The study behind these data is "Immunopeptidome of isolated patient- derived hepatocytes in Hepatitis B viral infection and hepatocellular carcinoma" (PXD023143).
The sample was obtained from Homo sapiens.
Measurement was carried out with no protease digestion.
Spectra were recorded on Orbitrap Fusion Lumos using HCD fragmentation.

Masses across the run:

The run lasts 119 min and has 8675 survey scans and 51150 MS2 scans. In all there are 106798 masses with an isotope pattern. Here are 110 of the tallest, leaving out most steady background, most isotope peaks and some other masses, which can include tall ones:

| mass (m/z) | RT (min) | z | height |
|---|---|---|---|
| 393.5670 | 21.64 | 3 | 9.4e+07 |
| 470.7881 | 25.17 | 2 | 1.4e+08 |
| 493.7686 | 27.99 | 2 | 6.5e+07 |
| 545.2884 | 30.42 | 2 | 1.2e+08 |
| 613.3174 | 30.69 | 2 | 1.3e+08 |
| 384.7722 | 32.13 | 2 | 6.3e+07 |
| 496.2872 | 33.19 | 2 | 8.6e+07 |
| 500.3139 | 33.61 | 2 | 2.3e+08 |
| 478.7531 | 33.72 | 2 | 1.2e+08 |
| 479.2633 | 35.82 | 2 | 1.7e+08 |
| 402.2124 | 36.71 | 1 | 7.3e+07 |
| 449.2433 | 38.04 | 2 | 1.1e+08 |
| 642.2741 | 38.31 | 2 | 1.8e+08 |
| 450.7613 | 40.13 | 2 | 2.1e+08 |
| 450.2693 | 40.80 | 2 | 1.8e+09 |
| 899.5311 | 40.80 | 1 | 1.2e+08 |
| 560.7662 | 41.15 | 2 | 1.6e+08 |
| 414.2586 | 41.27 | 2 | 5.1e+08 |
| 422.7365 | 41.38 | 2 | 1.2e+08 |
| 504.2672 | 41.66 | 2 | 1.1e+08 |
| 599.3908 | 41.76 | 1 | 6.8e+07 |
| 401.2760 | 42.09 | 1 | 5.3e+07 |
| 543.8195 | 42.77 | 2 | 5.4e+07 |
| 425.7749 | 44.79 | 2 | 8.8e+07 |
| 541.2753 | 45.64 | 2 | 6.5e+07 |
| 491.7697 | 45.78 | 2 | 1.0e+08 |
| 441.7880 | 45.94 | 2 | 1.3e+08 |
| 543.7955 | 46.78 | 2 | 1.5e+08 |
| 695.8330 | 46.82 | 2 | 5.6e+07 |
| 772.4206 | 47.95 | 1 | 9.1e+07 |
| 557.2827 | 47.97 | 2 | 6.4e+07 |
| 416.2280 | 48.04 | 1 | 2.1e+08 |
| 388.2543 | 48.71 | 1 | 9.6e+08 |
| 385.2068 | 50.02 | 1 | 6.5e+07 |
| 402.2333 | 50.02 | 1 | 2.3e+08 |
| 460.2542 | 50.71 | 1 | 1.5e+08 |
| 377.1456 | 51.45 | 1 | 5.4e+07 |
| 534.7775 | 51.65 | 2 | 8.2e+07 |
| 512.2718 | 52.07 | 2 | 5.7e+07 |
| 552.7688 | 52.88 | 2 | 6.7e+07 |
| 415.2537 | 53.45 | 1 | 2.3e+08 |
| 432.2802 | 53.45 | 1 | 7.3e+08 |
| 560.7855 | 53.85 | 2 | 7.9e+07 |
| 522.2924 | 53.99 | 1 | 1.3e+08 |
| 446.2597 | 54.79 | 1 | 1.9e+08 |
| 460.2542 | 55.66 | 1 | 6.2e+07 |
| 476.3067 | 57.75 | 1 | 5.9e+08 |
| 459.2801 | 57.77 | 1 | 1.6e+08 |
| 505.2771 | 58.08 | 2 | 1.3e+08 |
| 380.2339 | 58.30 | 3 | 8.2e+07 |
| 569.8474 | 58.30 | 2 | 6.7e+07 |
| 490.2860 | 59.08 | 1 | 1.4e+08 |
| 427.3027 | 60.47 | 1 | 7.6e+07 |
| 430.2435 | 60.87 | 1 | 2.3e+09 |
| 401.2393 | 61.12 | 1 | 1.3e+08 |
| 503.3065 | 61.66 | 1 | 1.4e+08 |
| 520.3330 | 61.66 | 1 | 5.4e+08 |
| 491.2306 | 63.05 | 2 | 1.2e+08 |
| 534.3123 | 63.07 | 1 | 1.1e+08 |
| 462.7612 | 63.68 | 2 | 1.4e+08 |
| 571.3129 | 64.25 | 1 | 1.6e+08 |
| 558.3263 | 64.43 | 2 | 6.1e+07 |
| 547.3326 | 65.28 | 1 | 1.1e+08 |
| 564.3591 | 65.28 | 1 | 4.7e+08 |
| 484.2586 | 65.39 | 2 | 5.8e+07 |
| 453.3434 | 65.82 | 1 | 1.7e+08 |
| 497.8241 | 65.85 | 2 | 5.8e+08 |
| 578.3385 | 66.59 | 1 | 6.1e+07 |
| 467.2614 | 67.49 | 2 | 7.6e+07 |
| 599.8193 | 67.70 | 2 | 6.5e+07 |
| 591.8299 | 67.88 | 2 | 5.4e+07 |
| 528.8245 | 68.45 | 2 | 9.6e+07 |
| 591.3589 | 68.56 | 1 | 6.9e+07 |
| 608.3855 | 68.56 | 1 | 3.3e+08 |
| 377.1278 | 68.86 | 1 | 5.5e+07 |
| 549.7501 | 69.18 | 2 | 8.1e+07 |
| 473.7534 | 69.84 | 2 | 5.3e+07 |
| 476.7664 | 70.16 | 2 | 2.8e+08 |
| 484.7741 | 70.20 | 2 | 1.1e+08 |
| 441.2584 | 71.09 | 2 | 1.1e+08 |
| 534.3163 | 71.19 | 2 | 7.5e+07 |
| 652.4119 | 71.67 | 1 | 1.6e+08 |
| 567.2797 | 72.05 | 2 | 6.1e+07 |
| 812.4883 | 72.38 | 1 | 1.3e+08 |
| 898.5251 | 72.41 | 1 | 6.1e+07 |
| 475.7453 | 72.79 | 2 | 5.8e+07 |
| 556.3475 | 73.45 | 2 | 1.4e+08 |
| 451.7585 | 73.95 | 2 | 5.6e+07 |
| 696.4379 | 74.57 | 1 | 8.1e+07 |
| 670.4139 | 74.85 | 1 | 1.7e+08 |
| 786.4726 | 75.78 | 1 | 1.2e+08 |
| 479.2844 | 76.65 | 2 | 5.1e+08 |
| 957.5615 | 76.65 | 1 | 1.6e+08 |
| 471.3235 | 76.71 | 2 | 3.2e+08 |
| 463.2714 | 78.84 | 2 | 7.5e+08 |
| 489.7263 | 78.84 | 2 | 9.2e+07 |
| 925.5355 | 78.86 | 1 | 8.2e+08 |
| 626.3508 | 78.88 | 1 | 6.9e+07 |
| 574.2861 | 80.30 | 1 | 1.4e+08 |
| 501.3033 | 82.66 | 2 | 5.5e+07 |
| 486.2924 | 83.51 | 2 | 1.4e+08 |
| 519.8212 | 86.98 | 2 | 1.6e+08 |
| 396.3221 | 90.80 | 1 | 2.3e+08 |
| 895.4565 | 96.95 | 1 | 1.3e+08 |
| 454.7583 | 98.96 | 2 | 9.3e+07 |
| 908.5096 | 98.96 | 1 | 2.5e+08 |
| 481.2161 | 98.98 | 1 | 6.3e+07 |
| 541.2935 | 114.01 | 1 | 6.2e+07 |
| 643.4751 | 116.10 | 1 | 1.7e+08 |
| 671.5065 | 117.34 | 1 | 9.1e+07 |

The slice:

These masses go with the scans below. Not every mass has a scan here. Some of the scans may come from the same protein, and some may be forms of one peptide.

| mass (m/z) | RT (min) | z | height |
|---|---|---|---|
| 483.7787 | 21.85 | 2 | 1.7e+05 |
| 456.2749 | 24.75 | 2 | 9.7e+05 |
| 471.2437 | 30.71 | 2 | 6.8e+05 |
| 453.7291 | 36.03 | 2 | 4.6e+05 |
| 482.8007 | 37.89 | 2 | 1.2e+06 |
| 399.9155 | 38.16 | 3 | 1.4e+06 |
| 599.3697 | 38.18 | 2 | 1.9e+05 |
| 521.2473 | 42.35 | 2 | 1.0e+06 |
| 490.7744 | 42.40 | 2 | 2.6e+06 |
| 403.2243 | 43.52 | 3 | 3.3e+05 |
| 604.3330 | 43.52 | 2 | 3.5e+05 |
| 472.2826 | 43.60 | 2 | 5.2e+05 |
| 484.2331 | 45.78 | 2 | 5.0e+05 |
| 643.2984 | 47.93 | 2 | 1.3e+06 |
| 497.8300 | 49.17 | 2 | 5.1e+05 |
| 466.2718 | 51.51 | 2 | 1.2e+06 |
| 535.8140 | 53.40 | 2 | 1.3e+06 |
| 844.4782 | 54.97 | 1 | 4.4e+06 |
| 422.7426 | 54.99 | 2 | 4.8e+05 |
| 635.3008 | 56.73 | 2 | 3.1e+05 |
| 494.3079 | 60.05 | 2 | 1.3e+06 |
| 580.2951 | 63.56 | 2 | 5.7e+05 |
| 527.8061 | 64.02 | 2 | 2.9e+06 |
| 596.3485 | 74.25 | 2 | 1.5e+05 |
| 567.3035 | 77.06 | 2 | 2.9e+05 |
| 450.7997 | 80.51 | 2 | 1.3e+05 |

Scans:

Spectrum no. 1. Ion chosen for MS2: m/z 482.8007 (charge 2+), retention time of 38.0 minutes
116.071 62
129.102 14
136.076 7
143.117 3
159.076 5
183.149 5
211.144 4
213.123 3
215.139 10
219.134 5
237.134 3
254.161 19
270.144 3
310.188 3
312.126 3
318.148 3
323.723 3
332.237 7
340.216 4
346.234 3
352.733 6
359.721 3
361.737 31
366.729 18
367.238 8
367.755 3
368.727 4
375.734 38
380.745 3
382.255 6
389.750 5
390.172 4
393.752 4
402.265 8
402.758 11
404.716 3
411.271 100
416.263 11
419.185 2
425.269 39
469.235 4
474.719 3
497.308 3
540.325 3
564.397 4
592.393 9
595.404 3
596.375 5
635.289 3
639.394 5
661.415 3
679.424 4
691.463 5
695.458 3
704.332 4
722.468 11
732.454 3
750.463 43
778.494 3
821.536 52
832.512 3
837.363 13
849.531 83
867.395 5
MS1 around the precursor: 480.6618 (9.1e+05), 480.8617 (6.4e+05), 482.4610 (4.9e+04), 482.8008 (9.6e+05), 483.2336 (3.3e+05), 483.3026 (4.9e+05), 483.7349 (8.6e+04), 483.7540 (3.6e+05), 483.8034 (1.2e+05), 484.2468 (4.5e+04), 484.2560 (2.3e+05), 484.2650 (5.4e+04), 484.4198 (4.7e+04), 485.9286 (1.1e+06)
What it could be: {"RPKPLSAVP": 0.99}
From: Protein ELYS (AHCTF1, Q8WYP5)
Peak annotations: 116.071 [y1], 159.076 [SA internal], 183.149 [PL-28 internal], 211.144 [PL internal], 215.139 [y2], 237.134 [b2-17], 254.161 [b2], 340.216 [b6^2+], 366.729 [b7-18^2+], 375.734 [b7^2+], 382.255 [b3], 416.263 [b8-18^2+], 425.269 [b8^2+], 564.397 [a5], 592.393 [b5], 661.415 [b6-18], 679.424 [b6], 722.468 [a7], 732.454 [b7-18], 750.463 [b7], 821.536 [a8], 832.512 [b8-17], 849.531 [b8]

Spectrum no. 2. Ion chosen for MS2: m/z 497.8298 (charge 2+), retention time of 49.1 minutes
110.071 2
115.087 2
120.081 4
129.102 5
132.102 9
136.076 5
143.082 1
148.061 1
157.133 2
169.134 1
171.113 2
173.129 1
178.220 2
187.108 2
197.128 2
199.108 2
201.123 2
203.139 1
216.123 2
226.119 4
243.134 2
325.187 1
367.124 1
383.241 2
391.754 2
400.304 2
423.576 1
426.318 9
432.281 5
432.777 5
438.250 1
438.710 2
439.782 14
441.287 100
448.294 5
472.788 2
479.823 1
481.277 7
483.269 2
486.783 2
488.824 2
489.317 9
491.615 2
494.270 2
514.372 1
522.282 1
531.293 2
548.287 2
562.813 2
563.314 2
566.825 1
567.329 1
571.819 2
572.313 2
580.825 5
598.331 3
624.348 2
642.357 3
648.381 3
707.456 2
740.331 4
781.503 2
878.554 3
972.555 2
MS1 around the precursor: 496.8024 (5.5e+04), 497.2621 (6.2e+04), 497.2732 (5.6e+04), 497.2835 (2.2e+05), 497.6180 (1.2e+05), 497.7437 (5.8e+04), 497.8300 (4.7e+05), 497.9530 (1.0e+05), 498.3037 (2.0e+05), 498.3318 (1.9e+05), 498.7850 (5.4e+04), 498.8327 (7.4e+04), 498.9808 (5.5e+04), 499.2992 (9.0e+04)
What it could be: {"VPQRILRI": 0.90}
From: Protein deacetylase HDAC6 (HDAC6, Q9UBN7)
Peak annotations: 132.102 [y1], 169.134 [a2], 197.128 [b2], 325.187 [b3], 432.281 [b7^2+], 439.782 [y7-17^2+], 448.294 [y7^2+], 488.824 [parent-18^2+], 489.317 [parent-17^2+], 514.372 [y4], 707.456 [b6], 781.503 [y6-17], 878.554 [y7-17]

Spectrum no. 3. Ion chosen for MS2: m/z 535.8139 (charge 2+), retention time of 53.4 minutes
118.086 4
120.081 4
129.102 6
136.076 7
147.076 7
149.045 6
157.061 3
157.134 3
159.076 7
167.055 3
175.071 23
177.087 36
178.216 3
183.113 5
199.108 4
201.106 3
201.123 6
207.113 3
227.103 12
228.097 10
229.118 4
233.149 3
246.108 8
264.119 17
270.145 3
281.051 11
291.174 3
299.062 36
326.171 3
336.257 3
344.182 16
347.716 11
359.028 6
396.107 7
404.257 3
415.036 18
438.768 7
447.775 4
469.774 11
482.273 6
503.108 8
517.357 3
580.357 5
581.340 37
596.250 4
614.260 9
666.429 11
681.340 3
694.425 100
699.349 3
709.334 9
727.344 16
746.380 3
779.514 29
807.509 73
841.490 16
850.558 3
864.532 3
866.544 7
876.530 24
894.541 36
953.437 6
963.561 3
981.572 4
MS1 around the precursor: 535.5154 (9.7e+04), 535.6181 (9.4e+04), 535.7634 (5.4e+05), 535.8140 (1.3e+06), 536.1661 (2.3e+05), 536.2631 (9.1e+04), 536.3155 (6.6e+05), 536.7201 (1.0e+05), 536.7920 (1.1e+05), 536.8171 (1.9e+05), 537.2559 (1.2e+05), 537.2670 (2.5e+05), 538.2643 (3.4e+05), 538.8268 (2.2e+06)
What it could be: {"RPVEVIISSA": 0.99}
From: Phospholipase A and acyltransferase 4 (PLAAT4, Q9UL19)
Peak annotations: 147.076 [SS-28 internal], 157.061 [SS-18 internal], 159.076 [y2-18], 175.071 [SS internal], 177.087 [y2], 183.113 [IS-18 internal], 201.123 [IS internal], 229.118 [VE internal], 246.108 [y3-18], 264.119 [y3], 291.174 [b5^2+], 326.171 [PVE internal], 347.716 [b6^2+], 404.257 [b7^2+], 438.768 [b8-18^2+], 447.775 [b8^2+], 482.273 [b4], 581.340 [b5], 666.429 [a6], 694.425 [b6], 779.514 [a7], 807.509 [b7], 866.544 [a8], 876.530 [b8-18], 894.541 [b8], 963.561 [b9-18], 981.572 [b9]

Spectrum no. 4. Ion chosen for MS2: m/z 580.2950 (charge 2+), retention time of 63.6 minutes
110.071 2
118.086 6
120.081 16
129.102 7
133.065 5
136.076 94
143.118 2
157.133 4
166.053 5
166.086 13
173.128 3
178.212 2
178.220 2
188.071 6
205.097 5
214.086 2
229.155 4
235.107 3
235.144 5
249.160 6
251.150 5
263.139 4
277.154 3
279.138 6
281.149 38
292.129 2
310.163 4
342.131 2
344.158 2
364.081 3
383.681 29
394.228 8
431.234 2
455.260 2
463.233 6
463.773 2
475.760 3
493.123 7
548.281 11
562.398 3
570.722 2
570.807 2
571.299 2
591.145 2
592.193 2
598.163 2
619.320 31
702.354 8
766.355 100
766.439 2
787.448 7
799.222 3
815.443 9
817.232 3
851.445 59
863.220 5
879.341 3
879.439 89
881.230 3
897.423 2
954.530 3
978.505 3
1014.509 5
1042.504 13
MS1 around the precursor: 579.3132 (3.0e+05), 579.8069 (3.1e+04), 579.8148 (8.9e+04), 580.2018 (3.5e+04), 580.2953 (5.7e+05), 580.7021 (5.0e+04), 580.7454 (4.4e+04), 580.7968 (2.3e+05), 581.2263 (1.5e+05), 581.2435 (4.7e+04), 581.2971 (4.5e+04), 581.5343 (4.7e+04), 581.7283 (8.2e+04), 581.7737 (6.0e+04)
What it could be: {"RLYDAM[Oxidation]IYV": 0.99}
From: Vacuolar protein sorting-associated protein 8 homolog (VPS8, Q8N3P4)
Peak annotations: 118.086 [y1], 136.076 [Y immonium], 249.160 [LY-28 internal], 263.139 [y2-18], 277.154 [LY internal], 281.149 [y2], 310.163 [b5^2+], 383.681 [b6^2+], 548.281 [b4], 619.320 [b5], 702.354 [b6-64], 766.355 [b6], 815.443 [b7-64], 851.445 [a7], 879.439 [b7], 978.505 [b8-64], 1014.509 [a8], 1042.504 [b8]

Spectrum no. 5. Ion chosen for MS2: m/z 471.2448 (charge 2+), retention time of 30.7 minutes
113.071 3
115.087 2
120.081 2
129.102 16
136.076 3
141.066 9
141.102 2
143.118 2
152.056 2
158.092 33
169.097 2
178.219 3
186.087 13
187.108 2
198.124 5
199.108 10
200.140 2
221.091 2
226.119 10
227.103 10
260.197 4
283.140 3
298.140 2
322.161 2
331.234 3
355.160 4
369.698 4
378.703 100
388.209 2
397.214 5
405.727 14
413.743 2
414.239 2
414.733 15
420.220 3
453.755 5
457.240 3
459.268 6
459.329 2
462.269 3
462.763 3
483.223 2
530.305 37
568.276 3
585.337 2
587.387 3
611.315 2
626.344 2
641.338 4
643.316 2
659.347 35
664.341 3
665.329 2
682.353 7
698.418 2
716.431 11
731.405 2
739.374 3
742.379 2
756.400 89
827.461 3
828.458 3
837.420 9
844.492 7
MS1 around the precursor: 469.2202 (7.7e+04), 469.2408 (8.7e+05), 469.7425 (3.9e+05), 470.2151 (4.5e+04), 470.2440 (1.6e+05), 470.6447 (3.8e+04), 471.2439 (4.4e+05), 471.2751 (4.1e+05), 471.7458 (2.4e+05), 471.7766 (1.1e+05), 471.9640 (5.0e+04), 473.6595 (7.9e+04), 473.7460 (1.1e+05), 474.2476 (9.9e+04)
What it could be: {"NAPEANRGL": 0.99}
From: 17S U2 SnRNP complex component HTATSF1 (HTATSF1, O43719)
Peak annotations: 141.102 [AP-28 internal], 158.092 [a2], 169.097 [AP internal], 186.087 [b2], 199.108 [PE-28 internal], 227.103 [PE internal], 283.140 [b3], 298.140 [APE internal], 369.698 [y7-18^2+], 378.703 [y7^2+], 459.268 [y4], 483.223 [b5], 530.305 [y5], 641.338 [y6-18], 659.347 [y6], 739.374 [y7-17], 756.400 [y7]
Probably co-isolated: PQEQKAKI/2 at m/z 471.28, with 226.119 [b2], 260.197 [y2], 331.234 [y3], 355.160 [b3], 459.329 [y4], 587.387 [y5], 611.315 [b5], 682.353 [b6], 716.431 [y6], 844.492 [y7]

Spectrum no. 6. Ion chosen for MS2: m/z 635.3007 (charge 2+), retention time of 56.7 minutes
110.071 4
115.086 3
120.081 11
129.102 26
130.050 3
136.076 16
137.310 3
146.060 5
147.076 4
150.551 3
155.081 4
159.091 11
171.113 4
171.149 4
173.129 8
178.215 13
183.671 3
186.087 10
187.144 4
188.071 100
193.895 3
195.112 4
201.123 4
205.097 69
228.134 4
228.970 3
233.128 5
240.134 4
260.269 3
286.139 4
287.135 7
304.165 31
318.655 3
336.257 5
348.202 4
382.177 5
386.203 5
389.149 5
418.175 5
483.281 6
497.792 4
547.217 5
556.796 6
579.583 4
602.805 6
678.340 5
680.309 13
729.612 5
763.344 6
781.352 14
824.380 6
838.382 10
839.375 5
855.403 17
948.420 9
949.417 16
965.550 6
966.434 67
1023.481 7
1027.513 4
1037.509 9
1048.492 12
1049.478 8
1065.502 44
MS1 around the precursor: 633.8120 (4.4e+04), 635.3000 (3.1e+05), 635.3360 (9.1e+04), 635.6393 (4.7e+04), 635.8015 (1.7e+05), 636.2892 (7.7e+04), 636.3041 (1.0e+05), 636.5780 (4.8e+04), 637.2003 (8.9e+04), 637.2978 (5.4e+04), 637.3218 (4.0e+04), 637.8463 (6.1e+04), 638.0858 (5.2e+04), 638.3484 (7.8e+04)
What it could be: {"KYQEMTGQVW": 0.99}
From: Thyroid hormone-inducible hepatic protein (THRSP, Q92748)
Peak annotations: 136.076 [Y immonium], 159.091 [W immonium], 186.087 [GQ internal], 205.097 [y1], 228.134 [QV internal], 287.135 [TGQ internal], 304.165 [y2], 382.177 [b6-18^2+], 386.203 [TGQV internal], 389.149 [QEM internal], 418.175 [MTGQ internal], 680.309 [b5], 763.344 [b6-18], 781.352 [b6], 838.382 [b7], 948.420 [b8-18], 966.434 [b8], 1037.509 [a9], 1065.502 [b9]

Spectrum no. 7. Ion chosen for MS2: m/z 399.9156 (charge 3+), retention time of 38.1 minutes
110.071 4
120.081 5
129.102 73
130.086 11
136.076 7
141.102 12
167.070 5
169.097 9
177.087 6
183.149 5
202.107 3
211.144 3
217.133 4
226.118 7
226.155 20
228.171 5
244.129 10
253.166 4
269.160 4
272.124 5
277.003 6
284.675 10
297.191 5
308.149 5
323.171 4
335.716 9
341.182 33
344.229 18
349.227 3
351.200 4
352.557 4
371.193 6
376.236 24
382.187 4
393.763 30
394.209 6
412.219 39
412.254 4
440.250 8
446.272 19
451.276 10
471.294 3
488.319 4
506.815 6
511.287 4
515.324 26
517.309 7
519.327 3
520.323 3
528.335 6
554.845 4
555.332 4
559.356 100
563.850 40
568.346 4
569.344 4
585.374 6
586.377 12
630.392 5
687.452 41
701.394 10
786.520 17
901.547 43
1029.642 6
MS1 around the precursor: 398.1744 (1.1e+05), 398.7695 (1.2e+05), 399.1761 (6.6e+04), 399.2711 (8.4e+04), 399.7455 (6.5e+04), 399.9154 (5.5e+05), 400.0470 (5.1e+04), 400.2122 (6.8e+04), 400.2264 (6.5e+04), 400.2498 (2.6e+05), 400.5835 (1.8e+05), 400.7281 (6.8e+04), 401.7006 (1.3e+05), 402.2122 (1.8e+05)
What it could be: {"APKDVKIRISA": 0.99}
From: Alpha-centractin (ACTR1A, P61163)
Peak annotations: 141.102 [a2], 169.097 [b2], 177.087 [y2], 226.155 [PK internal], 228.171 [VK internal], 244.129 [KD internal], 297.191 [b3], 335.716 [y6-17^2+], 341.182 [PKD internal], 344.229 [y6^2+], 376.236 [y10^3+], 393.763 [y7^2+], 394.209 [b4-18], 412.219 [b4], 440.250 [PKDV internal], 446.272 [y4], 451.276 [y8^2+], 471.294 [KDVK internal], 506.815 [y9-17^2+], 511.287 [b5], 515.324 [y9^2+], 554.845 [b10^2+], 555.332 [y10-17^2+], 559.356 [y5], 563.850 [y10^2+], 568.346 [PKDVK internal], 687.452 [y6], 786.520 [y7], 901.547 [y8], 1029.642 [y9]

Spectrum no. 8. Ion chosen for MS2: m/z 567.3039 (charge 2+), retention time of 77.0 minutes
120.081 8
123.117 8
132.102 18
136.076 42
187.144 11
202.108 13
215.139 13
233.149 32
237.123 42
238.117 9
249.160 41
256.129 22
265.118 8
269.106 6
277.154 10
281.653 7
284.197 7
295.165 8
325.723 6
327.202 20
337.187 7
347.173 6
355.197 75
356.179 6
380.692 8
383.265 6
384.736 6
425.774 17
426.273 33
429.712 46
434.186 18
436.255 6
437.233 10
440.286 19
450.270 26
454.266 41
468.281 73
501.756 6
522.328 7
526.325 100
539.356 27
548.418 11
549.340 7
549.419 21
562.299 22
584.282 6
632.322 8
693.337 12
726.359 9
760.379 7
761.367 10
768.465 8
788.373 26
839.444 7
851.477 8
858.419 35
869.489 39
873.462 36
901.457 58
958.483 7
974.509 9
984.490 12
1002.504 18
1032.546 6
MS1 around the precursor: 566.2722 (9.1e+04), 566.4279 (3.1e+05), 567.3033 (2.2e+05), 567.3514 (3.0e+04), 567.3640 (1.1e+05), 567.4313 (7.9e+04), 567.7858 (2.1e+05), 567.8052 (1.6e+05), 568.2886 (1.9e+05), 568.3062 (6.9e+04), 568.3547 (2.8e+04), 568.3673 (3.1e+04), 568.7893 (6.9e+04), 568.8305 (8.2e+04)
What it could be: {"TYYRGFLTL": 0.99}
From: EF-hand calcium-binding domain-containing protein 11 (EFCAB11, Q9BUY7)
Peak annotations: 120.081 [F immonium], 132.102 [y1], 136.076 [Y immonium], 215.139 [y2-18], 233.149 [y2], 237.123 [a2], 265.118 [b2], 501.756 [b8^2+], 584.282 [b4], 760.379 [a6], 788.373 [b6], 851.477 [y7-18], 869.489 [y7], 873.462 [a7], 901.457 [b7], 974.509 [a8], 984.490 [b8-18], 1002.504 [b8], 1032.546 [y8]

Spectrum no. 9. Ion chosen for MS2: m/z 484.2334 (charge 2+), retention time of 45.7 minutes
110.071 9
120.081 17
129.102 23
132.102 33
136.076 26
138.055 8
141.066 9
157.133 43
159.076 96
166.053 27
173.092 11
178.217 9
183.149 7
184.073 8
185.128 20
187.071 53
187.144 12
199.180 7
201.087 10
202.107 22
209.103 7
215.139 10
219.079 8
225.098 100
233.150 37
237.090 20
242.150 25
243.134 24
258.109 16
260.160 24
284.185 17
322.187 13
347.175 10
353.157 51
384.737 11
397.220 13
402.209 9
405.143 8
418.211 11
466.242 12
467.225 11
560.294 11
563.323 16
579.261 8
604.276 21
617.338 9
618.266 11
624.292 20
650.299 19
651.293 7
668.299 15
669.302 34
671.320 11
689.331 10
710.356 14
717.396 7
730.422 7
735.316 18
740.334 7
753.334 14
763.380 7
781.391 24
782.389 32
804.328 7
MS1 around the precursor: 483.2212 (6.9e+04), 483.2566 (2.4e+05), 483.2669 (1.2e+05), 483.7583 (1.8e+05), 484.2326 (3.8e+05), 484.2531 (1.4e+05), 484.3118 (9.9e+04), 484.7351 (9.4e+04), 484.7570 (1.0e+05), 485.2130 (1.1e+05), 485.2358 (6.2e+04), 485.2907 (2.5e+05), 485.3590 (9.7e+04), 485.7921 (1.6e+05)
What it could be: {"DAAM[Oxidation]KAMTI": 0.99}
From: Double-stranded RNA-specific adenosine deaminase (ADAR, P55265)
Peak annotations: 132.102 [y1], 159.076 [a2], 187.071 [b2], 215.139 [y2-18], 233.150 [y2], 258.109 [b3], 347.175 [AM[Oxidation]K internal], 405.143 [b4], 418.211 [AAM[Oxidation]K internal], 563.323 [y5], 604.276 [b6], 671.320 [b7-64], 710.356 [y6], 717.396 [y7-64], 735.316 [b7], 763.380 [y7-18], 781.391 [y7]

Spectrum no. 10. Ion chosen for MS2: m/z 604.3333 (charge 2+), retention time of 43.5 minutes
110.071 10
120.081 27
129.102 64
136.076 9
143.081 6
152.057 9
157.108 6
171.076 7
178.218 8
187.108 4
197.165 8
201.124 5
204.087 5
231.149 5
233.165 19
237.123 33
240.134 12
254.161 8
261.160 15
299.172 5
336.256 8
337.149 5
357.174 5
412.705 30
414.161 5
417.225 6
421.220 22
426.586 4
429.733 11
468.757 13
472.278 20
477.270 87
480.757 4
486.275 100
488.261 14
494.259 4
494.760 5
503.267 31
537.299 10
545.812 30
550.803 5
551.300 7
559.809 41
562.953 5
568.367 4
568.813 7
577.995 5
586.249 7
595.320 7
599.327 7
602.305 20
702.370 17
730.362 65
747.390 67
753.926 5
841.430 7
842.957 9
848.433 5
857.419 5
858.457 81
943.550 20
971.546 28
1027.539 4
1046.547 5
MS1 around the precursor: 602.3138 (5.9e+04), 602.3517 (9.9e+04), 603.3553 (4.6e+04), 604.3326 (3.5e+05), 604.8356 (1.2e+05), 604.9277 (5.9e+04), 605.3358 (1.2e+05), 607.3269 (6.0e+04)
What it could be: {"RPYANQKLFA": 0.99}
From: Brefeldin A-inhibited guanine nucleotide-exchange protein 2 (ARFGEF2, Q9Y6D5)
Peak annotations: 120.081 [F immonium], 136.076 [Y immonium], 233.165 [LF-28 internal], 237.123 [y2], 254.161 [b2], 261.160 [LF internal], 357.174 [b6-17^2+], 417.225 [b3], 421.220 [b7-17^2+], 429.733 [b7^2+], 477.270 [b8-18^2+], 486.275 [b8^2+], 488.261 [b4], 550.803 [b9-18^2+], 551.300 [b9-17^2+], 559.809 [b9^2+], 602.305 [b5], 702.370 [a6], 730.362 [b6], 841.430 [b7-17], 858.457 [b7], 943.550 [a8], 971.546 [b8]

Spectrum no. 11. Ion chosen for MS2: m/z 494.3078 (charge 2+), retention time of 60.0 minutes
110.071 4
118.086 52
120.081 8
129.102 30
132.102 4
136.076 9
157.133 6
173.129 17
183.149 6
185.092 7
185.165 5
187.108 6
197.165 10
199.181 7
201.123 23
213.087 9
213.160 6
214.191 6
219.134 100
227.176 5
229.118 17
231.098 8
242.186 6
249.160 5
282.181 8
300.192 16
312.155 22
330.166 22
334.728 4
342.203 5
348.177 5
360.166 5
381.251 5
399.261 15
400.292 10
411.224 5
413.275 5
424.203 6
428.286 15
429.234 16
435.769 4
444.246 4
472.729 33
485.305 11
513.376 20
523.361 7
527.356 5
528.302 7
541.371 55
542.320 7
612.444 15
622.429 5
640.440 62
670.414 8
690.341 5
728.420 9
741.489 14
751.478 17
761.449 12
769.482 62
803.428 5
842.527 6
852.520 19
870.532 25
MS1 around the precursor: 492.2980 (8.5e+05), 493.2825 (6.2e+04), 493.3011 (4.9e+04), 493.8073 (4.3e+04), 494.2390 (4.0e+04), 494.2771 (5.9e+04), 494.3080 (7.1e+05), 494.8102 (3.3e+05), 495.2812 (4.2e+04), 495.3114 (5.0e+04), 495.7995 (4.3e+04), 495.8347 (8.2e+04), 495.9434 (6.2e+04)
What it could be: {"KISVIVETV": 0.99}
From: Dolichyl-diphosphooligosaccharide--protein glycosyltransferase subunit 1 (RPN1, P04843)
Peak annotations: 118.086 [y1], 185.165 [VI-28 internal], 187.108 [SV internal], 201.123 [y2-18], 213.087 [ET-18 internal], 213.160 [VI internal], 214.191 [a2], 219.134 [y2], 229.118 [VE internal], 231.098 [ET internal], 242.186 [b2], 282.181 [ISV-18 internal], 300.192 [ISV internal], 330.166 [y3-18], 342.203 [IVE internal], 348.177 [y3], 399.261 [SVIV internal], 400.292 [a4], 413.275 [ISVI internal], 428.286 [b4], 429.234 [y4-18], 435.769 [b8^2+], 485.305 [parent-18^2+], 513.376 [a5], 523.361 [b5-18], 541.371 [b5], 542.320 [y5-18], 612.444 [a6], 622.429 [b6-18], 640.440 [b6], 728.420 [y7-18], 741.489 [a7], 751.478 [b7-18], 769.482 [b7], 852.520 [b8-18], 870.532 [b8]

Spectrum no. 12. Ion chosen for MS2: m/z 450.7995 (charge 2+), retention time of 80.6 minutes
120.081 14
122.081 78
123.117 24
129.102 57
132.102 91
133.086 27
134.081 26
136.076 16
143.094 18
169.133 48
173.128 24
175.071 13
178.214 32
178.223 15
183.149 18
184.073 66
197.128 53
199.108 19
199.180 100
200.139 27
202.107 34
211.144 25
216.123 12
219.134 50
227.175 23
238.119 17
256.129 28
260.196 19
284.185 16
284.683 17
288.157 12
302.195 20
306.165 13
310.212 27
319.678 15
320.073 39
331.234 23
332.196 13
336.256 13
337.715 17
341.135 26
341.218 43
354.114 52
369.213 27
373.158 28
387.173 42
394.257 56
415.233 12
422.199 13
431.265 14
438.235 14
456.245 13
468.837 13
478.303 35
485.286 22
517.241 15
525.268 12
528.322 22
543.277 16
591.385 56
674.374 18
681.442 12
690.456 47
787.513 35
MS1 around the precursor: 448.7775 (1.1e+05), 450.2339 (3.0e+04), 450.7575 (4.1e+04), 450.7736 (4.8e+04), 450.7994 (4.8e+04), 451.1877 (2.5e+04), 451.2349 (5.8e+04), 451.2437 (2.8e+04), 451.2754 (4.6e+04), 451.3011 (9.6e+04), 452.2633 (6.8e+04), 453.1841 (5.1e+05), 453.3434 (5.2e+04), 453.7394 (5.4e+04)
What it could be: {"LPVIFAKI": 0.99}
From: EH domain-containing protein 2 (EHD2, Q9NZN4)
Peak annotations: 120.081 [F immonium], 132.102 [y1], 183.149 [a2], 211.144 [b2], 260.196 [y2], 310.212 [b3], 331.234 [y3], 332.196 [IFA internal], 394.257 [y7^2+], 431.265 [VIFA internal], 478.303 [y4], 528.322 [PVIFA internal], 591.385 [y5], 690.456 [y6], 787.513 [y7]

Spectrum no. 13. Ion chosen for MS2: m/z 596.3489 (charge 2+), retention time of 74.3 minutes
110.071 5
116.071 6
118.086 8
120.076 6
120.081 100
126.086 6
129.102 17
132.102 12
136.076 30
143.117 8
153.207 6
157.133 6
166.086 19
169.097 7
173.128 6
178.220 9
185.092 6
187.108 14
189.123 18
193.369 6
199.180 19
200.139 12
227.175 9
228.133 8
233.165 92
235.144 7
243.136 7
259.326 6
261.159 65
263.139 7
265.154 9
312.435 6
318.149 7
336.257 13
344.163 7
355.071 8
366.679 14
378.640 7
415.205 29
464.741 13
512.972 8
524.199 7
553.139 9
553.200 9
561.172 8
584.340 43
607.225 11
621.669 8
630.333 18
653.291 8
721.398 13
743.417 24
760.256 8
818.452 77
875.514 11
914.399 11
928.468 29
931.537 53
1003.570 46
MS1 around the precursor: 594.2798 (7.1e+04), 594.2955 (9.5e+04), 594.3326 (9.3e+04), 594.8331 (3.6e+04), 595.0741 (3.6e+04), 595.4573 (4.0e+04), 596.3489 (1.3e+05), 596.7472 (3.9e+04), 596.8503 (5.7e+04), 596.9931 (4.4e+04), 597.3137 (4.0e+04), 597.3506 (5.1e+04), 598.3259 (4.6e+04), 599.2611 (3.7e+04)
What it could be: {"FLLPHPGLQVA": 0.98}
From: Atlastin-3 (ATL3, Q6DD88)
Peak annotations: 110.071 [H immonium], 120.081 [F immonium], 189.123 [y2], 199.180 [LL-28 internal], 200.139 [QV-28 internal], 227.175 [LL internal], 228.133 [QV internal], 233.165 [a2], 261.159 [b2], 584.340 [y6], 630.333 [PHPGLQ internal], 721.398 [y7], 818.452 [y8], 875.514 [b8], 931.537 [y9], 1003.570 [b9]

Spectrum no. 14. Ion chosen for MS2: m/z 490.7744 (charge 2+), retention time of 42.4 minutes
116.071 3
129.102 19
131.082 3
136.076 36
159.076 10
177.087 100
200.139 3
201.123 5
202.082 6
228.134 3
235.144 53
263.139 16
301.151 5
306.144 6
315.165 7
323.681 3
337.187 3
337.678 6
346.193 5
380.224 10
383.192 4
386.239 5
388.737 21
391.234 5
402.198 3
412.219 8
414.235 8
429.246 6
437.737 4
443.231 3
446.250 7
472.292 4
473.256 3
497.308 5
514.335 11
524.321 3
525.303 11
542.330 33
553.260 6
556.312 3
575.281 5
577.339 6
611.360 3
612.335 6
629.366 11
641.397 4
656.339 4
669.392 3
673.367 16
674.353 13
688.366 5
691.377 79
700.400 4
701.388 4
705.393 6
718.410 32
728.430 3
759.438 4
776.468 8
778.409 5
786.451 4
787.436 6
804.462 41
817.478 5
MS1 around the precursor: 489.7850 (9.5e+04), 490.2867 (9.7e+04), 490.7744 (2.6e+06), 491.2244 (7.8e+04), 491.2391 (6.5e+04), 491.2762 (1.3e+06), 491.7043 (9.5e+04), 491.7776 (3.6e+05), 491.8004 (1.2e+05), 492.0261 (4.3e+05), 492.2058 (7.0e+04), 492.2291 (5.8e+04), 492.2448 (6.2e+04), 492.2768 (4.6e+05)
What it could be: {"YVKVSNISA": 0.99}
From: Cleavage and polyadenylation specificity factor subunit 3 (CPSF3, Q9UKF6)
Peak annotations: 136.076 [Y immonium], 159.076 [y2-18], 177.087 [y2], 200.139 [NI-28 internal], 201.123 [IS internal], 202.082 [SN internal], 228.134 [NI internal], 235.144 [a2], 263.139 [b2], 301.151 [VSN internal], 315.165 [SNI internal], 337.187 [b6-18^2+], 337.678 [b6-17^2+], 346.193 [b6^2+], 391.234 [b3], 402.198 [SNIS internal], 414.235 [VSNI internal], 429.246 [KVSN internal], 437.737 [b8-17^2+], 446.250 [b8^2+], 472.292 [b4-18], 577.339 [b5], 673.367 [b6-18], 674.353 [b6-17], 691.377 [b6], 700.400 [y7-18], 701.388 [y7-17], 718.410 [y7], 776.468 [a7], 786.451 [b7-18], 787.436 [b7-17], 804.462 [b7], 817.478 [y8]

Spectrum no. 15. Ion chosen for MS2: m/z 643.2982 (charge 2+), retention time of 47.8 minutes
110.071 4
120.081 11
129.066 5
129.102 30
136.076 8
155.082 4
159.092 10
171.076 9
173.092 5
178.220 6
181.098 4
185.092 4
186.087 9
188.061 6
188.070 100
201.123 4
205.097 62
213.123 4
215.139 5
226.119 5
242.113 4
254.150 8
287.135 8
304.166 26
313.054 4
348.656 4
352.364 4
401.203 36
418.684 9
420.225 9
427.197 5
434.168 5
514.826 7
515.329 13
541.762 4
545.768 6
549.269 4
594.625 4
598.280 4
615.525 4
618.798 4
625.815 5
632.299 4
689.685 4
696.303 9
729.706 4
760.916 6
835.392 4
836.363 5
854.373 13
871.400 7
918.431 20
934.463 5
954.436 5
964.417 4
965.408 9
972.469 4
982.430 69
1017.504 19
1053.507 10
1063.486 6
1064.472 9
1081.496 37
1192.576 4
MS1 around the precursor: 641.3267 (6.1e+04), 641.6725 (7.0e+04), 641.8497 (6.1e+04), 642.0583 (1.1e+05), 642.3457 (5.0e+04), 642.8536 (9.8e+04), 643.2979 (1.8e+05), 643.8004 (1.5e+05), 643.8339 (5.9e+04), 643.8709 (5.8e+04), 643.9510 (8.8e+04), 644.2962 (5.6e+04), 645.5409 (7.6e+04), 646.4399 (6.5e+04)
Relative to scan 6, this peptide measures about 15.99 Da heavier. The peaks in common include that scan's y1 and y2. Shifted by that mass: scan 6's b5 to 696.303, b7 to 854.373, b8 to 982.430, b9 to 1081.496.
What it could be: {"KYQEM[Oxidation]TGQVW": 0.99}
From: Thyroid hormone-inducible hepatic protein (THRSP, Q92748)
Peak annotations: 136.076 [Y immonium], 159.092 [W immonium], 186.087 [GQ internal], 205.097 [y1], 287.135 [TGQ internal], 304.166 [y2], 348.656 [b5^2+], 418.684 [b7-18^2+], 420.225 [b3], 434.168 [M[Oxidation]TGQ internal], 549.269 [b4], 696.303 [b5], 836.363 [b7-18], 854.373 [b7], 918.431 [b8-64], 954.436 [a8], 964.417 [b8-18], 965.408 [b8-17], 982.430 [b8], 1017.504 [b9-64], 1053.507 [a9], 1063.486 [b9-18], 1064.472 [b9-17], 1081.496 [b9]

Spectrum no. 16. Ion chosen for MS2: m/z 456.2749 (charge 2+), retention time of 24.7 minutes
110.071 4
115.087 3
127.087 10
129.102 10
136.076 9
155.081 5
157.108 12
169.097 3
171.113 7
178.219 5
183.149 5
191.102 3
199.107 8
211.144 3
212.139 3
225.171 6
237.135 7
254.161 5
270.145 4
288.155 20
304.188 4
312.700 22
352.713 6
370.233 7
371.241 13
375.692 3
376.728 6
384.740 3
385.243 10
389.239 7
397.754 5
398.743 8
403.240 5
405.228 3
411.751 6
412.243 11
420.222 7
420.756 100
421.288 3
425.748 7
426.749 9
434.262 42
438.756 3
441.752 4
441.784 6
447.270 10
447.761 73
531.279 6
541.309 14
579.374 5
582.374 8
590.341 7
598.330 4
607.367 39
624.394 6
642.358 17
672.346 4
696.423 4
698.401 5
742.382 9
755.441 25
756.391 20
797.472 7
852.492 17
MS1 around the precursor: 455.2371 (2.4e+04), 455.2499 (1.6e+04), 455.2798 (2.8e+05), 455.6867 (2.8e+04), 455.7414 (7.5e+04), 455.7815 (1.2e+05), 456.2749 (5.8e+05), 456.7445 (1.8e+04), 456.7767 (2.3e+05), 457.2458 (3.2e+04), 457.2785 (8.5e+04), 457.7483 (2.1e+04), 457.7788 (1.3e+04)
What it could be: {"RLTPRPTA": 0.95}
From: Extended synaptotagmin-1 (ESYT1, Q9BSJ8)
Peak annotations: 191.102 [y2], 270.145 [y3-18], 288.155 [y3], 304.188 [b5-17^2+], 312.700 [b5^2+], 352.713 [b6-17^2+], 371.241 [b3], 403.240 [b7-17^2+], 411.751 [b7^2+], 447.270 [parent-18^2+], 447.761 [parent-17^2+], 541.309 [y5], 607.367 [b5-17], 624.394 [b5], 642.358 [y6], 755.441 [y7]

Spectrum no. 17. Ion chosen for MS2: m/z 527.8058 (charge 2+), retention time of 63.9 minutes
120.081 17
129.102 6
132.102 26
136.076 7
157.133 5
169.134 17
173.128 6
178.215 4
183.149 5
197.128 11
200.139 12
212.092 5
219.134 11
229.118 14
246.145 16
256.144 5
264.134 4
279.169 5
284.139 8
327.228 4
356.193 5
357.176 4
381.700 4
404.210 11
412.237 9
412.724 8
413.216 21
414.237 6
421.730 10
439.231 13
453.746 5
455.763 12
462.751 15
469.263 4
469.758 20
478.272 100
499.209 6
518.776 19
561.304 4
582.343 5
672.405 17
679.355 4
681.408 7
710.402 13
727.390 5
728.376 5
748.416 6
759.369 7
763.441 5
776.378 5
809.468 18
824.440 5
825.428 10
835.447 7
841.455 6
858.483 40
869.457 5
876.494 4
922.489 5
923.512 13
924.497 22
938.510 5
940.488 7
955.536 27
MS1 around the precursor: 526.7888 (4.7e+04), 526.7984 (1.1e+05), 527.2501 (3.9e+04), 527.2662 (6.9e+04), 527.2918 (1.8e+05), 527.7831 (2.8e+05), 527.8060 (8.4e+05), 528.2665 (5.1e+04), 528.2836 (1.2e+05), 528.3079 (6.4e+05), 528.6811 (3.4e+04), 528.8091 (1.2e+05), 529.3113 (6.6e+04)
What it could be: {"VPWKGLQNI": 0.75, "VPWKGIQNI": 0.25}
Mass alone cannot separate the I and L versions.
From: Trinucleotide repeat-containing gene 6C protein (TNRC6C, Q9HCJ0) (or a close relative)
Peak annotations (top candidate): 132.102 [y1], 169.134 [a2], 197.128 [b2], 229.118 [y2-17], 246.145 [y2], 256.144 [PW-28 internal], 284.139 [PW internal], 356.193 [y3-18], 357.176 [y3-17], 412.237 [PWK internal], 413.216 [GLQN internal], 453.746 [b8-17^2+], 469.758 [y8-17^2+], 478.272 [y8^2+], 582.343 [PWKGL internal], 672.405 [y6], 681.408 [b6], 710.402 [PWKGLQ internal], 809.468 [b7], 841.455 [y7-17], 858.483 [y7], 923.512 [b8], 938.510 [y8-17], 955.536 [y8]
Probably co-isolated: IAM[Oxidation]RFLSSI/2 at m/z 527.29, with 219.134 [y2], 748.416 [b6], 835.447 [b7], 869.457 [y7], 940.488 [y8]

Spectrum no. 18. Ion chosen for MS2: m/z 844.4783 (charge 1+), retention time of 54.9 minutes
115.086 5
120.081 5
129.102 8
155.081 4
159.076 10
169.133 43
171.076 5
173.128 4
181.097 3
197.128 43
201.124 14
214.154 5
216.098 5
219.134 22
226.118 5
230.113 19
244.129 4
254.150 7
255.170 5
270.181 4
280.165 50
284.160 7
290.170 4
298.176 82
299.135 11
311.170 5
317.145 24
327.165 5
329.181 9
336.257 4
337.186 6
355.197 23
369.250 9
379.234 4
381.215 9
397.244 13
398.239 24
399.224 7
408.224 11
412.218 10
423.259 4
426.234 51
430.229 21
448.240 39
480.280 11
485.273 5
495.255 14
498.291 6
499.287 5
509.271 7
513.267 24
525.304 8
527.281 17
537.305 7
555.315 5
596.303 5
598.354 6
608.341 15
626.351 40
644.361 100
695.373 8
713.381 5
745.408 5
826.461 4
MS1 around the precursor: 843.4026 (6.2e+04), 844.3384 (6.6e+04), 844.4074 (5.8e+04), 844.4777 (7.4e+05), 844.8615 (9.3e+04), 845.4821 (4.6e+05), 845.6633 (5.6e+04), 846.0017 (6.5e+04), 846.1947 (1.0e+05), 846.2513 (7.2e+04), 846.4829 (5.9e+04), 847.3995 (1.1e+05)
What it could be: {"VTPVTGASL": 0.99}
From: Double-stranded RNA-specific adenosine deaminase (ADAR, P55265)
Peak annotations: 159.076 [TG internal], 169.133 [PV-28 internal], 173.128 [a2], 197.128 [PV internal], 201.124 [b2], 216.098 [GAS internal], 219.134 [y2], 230.113 [TGA internal], 270.181 [a3], 290.170 [y3], 298.176 [b3], 317.145 [TGAS internal], 329.181 [y4-18], 355.197 [PVTG internal], 369.250 [a4], 379.234 [b4-18], 397.244 [b4], 399.224 [TPVT internal], 426.234 [PVTGA internal], 430.229 [y5-18], 448.240 [y5], 480.280 [b5-18], 498.291 [b5], 513.267 [PVTGAS internal], 537.305 [b6-18], 555.315 [b6], 598.354 [a7], 608.341 [b7-18], 626.351 [b7], 644.361 [y7], 695.373 [b8-18], 713.381 [b8], 745.408 [y8], 826.461 [parent-18]

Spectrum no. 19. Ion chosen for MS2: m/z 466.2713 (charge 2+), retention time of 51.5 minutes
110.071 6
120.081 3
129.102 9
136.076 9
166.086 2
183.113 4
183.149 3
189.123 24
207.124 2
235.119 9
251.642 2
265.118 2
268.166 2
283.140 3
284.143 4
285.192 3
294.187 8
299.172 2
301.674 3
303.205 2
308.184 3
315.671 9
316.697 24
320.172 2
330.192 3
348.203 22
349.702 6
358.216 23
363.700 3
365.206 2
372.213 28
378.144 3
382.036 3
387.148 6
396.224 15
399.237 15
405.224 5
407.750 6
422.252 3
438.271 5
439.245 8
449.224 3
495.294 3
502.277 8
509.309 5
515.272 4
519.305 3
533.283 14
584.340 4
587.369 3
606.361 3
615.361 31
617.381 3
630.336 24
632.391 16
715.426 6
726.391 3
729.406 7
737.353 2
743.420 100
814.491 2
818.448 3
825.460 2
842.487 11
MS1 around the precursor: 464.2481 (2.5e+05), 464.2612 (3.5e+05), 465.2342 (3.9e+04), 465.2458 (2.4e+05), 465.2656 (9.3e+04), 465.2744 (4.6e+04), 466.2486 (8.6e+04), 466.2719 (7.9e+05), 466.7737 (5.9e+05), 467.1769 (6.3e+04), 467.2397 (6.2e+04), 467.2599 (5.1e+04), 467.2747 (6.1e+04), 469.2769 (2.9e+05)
Relative to scan 13, the neutral mass is about 260.16 Da lighter. Recurring here: scan 13's y2, y6 and y8. Moved by the same mass: scan 13's b8 to 615.361 (b6 here), b9 to 743.420 (b7 here).
What it could be: {"LPHPGLQVA": 0.99}
From: Atlastin-3 (ATL3, Q6DD88)
Peak annotations: 110.071 [H immonium], 183.149 [a2], 189.123 [y2], 207.124 [PH-28 internal], 235.119 [PH internal], 251.642 [b5^2+], 268.166 [PGL internal], 299.172 [y3-18], 308.184 [b6^2+], 330.192 [b3-18], 348.203 [b3], 363.700 [b7-17^2+], 372.213 [b7^2+], 396.224 [PGLQ internal], 405.224 [HPGL internal], 495.294 [PGLQV internal], 502.277 [b5], 584.340 [y6], 587.369 [a6], 615.361 [b6], 630.336 [PHPGLQ internal], 715.426 [a7], 726.391 [b7-17], 743.420 [b7], 814.491 [a8], 818.448 [y8], 825.460 [b8-17], 842.487 [b8]

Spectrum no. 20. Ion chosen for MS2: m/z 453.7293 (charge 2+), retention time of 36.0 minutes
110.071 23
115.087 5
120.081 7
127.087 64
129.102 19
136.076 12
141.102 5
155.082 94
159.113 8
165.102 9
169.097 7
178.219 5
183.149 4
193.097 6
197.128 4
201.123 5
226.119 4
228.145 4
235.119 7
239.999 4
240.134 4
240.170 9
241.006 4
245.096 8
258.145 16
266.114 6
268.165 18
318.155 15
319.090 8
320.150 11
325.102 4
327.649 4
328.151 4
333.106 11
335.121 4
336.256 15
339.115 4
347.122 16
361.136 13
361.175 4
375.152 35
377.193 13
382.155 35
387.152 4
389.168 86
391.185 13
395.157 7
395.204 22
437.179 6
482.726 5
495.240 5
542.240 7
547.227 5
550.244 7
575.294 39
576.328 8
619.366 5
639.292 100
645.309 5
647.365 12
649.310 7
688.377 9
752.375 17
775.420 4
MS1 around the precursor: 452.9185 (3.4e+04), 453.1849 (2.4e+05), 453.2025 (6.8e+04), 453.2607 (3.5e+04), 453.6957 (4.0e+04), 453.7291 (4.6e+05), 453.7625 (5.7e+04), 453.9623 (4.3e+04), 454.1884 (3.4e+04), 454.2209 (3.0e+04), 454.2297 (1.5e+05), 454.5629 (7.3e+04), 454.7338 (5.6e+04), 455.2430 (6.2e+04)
What it could be: {"GPLPM[Oxidation]HPAA": 0.99}
From: Nuclear pore complex protein Nup88 (NUP88, Q99567)
Peak annotations: 110.071 [H immonium], 127.087 [a2], 141.102 [PA-28 internal], 155.082 [b2], 169.097 [PA internal], 235.119 [HP internal], 240.134 [y3-18], 240.170 [a3], 245.096 [PM[Oxidation] internal], 258.145 [y3], 268.165 [b3], 320.150 [y6^2+], 377.193 [y4-18], 382.155 [PM[Oxidation]H internal], 395.204 [y4], 495.240 [LPM[Oxidation]H internal], 542.240 [y5], 550.244 [PM[Oxidation]HPA internal], 575.294 [y6-64], 639.292 [y6], 649.310 [b6], 688.377 [y7-64], 752.375 [y7]

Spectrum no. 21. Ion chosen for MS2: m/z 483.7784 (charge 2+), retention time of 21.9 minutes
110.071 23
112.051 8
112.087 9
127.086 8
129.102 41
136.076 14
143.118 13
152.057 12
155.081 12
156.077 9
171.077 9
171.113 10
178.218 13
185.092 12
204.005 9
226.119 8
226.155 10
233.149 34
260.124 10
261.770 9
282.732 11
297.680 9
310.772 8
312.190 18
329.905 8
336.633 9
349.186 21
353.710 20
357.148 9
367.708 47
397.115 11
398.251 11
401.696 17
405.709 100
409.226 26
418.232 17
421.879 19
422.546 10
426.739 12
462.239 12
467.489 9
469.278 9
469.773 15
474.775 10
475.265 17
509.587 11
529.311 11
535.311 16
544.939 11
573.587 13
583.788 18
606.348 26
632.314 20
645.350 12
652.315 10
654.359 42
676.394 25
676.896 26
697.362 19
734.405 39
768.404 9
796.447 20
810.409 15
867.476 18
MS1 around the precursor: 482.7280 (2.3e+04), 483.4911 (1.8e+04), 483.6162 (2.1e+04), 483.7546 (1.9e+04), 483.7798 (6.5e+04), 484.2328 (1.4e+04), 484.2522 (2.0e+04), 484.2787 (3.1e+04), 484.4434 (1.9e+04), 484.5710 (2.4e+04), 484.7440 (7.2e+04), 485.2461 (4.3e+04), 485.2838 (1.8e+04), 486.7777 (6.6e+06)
What it could be: {"VAARHAQTI": 0.99}
From: Protein deacetylase HDAC6 (HDAC6, Q9UBN7)
Peak annotations: 110.071 [H immonium], 112.087 [R-17 immonium], 143.118 [a2], 171.113 [b2], 233.149 [y2], 367.708 [b7^2+], 398.251 [b4], 409.226 [b8-18^2+], 418.232 [b8^2+], 474.775 [parent-18^2+], 475.265 [parent-17^2+], 535.311 [b5], 606.348 [b6], 734.405 [b7], 796.447 [y7], 867.476 [y8]

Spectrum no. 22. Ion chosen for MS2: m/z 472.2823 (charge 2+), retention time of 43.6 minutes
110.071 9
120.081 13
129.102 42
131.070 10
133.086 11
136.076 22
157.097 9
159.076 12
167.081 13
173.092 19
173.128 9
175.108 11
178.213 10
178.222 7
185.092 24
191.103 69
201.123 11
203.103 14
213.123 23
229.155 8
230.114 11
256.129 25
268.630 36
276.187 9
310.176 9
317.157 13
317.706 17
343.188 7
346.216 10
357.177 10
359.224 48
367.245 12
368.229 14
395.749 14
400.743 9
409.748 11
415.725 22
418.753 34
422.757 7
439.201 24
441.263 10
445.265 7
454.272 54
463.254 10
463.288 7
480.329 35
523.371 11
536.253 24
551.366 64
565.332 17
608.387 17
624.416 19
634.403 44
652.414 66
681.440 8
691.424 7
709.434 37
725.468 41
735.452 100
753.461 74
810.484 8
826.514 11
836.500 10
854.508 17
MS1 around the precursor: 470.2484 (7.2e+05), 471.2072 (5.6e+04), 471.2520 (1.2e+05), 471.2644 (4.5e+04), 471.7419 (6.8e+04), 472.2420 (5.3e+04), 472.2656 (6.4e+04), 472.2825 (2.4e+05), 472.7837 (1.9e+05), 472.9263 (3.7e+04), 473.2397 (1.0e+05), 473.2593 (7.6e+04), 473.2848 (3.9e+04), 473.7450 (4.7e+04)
What it could be: {"RPLLATTTA": 0.99}
From: Histone-lysine N-methyltransferase SETD2 (SETD2, Q9BYW2)
Peak annotations: 173.092 [y2-18], 175.108 [TT-28 internal], 185.092 [TT-18 internal], 191.103 [y2], 203.103 [TT internal], 276.187 [b5^2+], 317.706 [b6-18^2+], 367.245 [b3], 368.229 [b7-18^2+], 418.753 [b8-18^2+], 480.329 [b4], 523.371 [a5], 551.366 [b5], 624.416 [a6], 634.403 [b6-18], 652.414 [b6], 725.468 [a7], 735.452 [b7-18], 753.461 [b7], 826.514 [a8], 836.500 [b8-18], 854.508 [b8]

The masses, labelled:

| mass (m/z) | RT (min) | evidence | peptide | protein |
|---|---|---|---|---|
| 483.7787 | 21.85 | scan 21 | VAARHAQTI | HDAC6 |
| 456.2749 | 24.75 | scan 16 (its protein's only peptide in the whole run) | RLTPRPTA | ESYT1 (rests on one peptide) |
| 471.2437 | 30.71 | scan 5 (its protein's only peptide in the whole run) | NAPEANRGL | HTATSF1 (rests on one peptide) |
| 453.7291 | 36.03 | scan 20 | GPLPM[Oxidation]HPAA | NUP88 |
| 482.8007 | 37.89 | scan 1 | RPKPLSAVP | AHCTF1 |
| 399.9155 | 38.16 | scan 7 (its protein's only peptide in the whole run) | APKDVKIRISA | ACTR1A (rests on one peptide) |
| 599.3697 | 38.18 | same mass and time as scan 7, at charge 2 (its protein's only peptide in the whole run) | APKDVKIRISA | ACTR1A (rests on one peptide) |
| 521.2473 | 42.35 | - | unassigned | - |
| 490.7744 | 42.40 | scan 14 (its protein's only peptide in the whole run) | YVKVSNISA | CPSF3 (rests on one peptide) |
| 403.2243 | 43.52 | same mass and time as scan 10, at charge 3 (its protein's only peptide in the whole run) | RPYANQKLFA | ARFGEF2 (rests on one peptide) |
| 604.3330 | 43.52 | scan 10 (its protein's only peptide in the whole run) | RPYANQKLFA | ARFGEF2 (rests on one peptide) |
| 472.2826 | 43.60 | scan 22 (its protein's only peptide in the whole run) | RPLLATTTA | SETD2 (rests on one peptide) |
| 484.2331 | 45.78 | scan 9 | DAAM[Oxidation]KAMTI | ADAR |
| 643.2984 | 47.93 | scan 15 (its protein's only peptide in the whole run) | KYQEM[Oxidation]TGQVW | THRSP (rests on one peptide) |
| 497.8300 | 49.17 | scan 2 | VPQRILRI | HDAC6 |
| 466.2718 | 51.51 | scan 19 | LPHPGLQVA | ATL3 |
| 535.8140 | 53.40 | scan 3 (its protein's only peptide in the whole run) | RPVEVIISSA | PLAAT4 (rests on one peptide) |
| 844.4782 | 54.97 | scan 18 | VTPVTGASL | ADAR |
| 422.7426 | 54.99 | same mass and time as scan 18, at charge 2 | VTPVTGASL | ADAR |
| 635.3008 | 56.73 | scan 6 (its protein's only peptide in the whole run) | KYQEMTGQVW | THRSP (rests on one peptide) |
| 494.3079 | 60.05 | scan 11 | KISVIVETV | RPN1 |
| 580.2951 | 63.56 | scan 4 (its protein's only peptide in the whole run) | RLYDAM[Oxidation]IYV | VPS8 (rests on one peptide) |
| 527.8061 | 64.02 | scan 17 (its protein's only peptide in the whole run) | VPWKGLQNI (I or L uncertain) | TNRC6C (or a close relative) (rests on one peptide) |
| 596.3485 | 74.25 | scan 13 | FLLPHPGLQVA | ATL3 |
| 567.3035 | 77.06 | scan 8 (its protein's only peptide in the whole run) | TYYRGFLTL | EFCAB11 (rests on one peptide) |
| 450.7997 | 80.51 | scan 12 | LPVIFAKI | EHD2 |

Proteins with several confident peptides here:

- Scans 2 and 21: 2 peptides of Protein deacetylase HDAC6 (HDAC6, Q9UBN7). These scans cover residues 503-510 and 628-636 of its 1215 residues.
- Scans 9 and 18: 2 peptides of Double-stranded RNA-specific adenosine deaminase (ADAR, P55265). These scans cover residues 560-568 and 807-815 of its 1226 residues.
- Scans 13 and 19: 2 peptides of Atlastin-3 (ATL3, Q6DD88). These scans cover residues 263-273 of its 541 residues.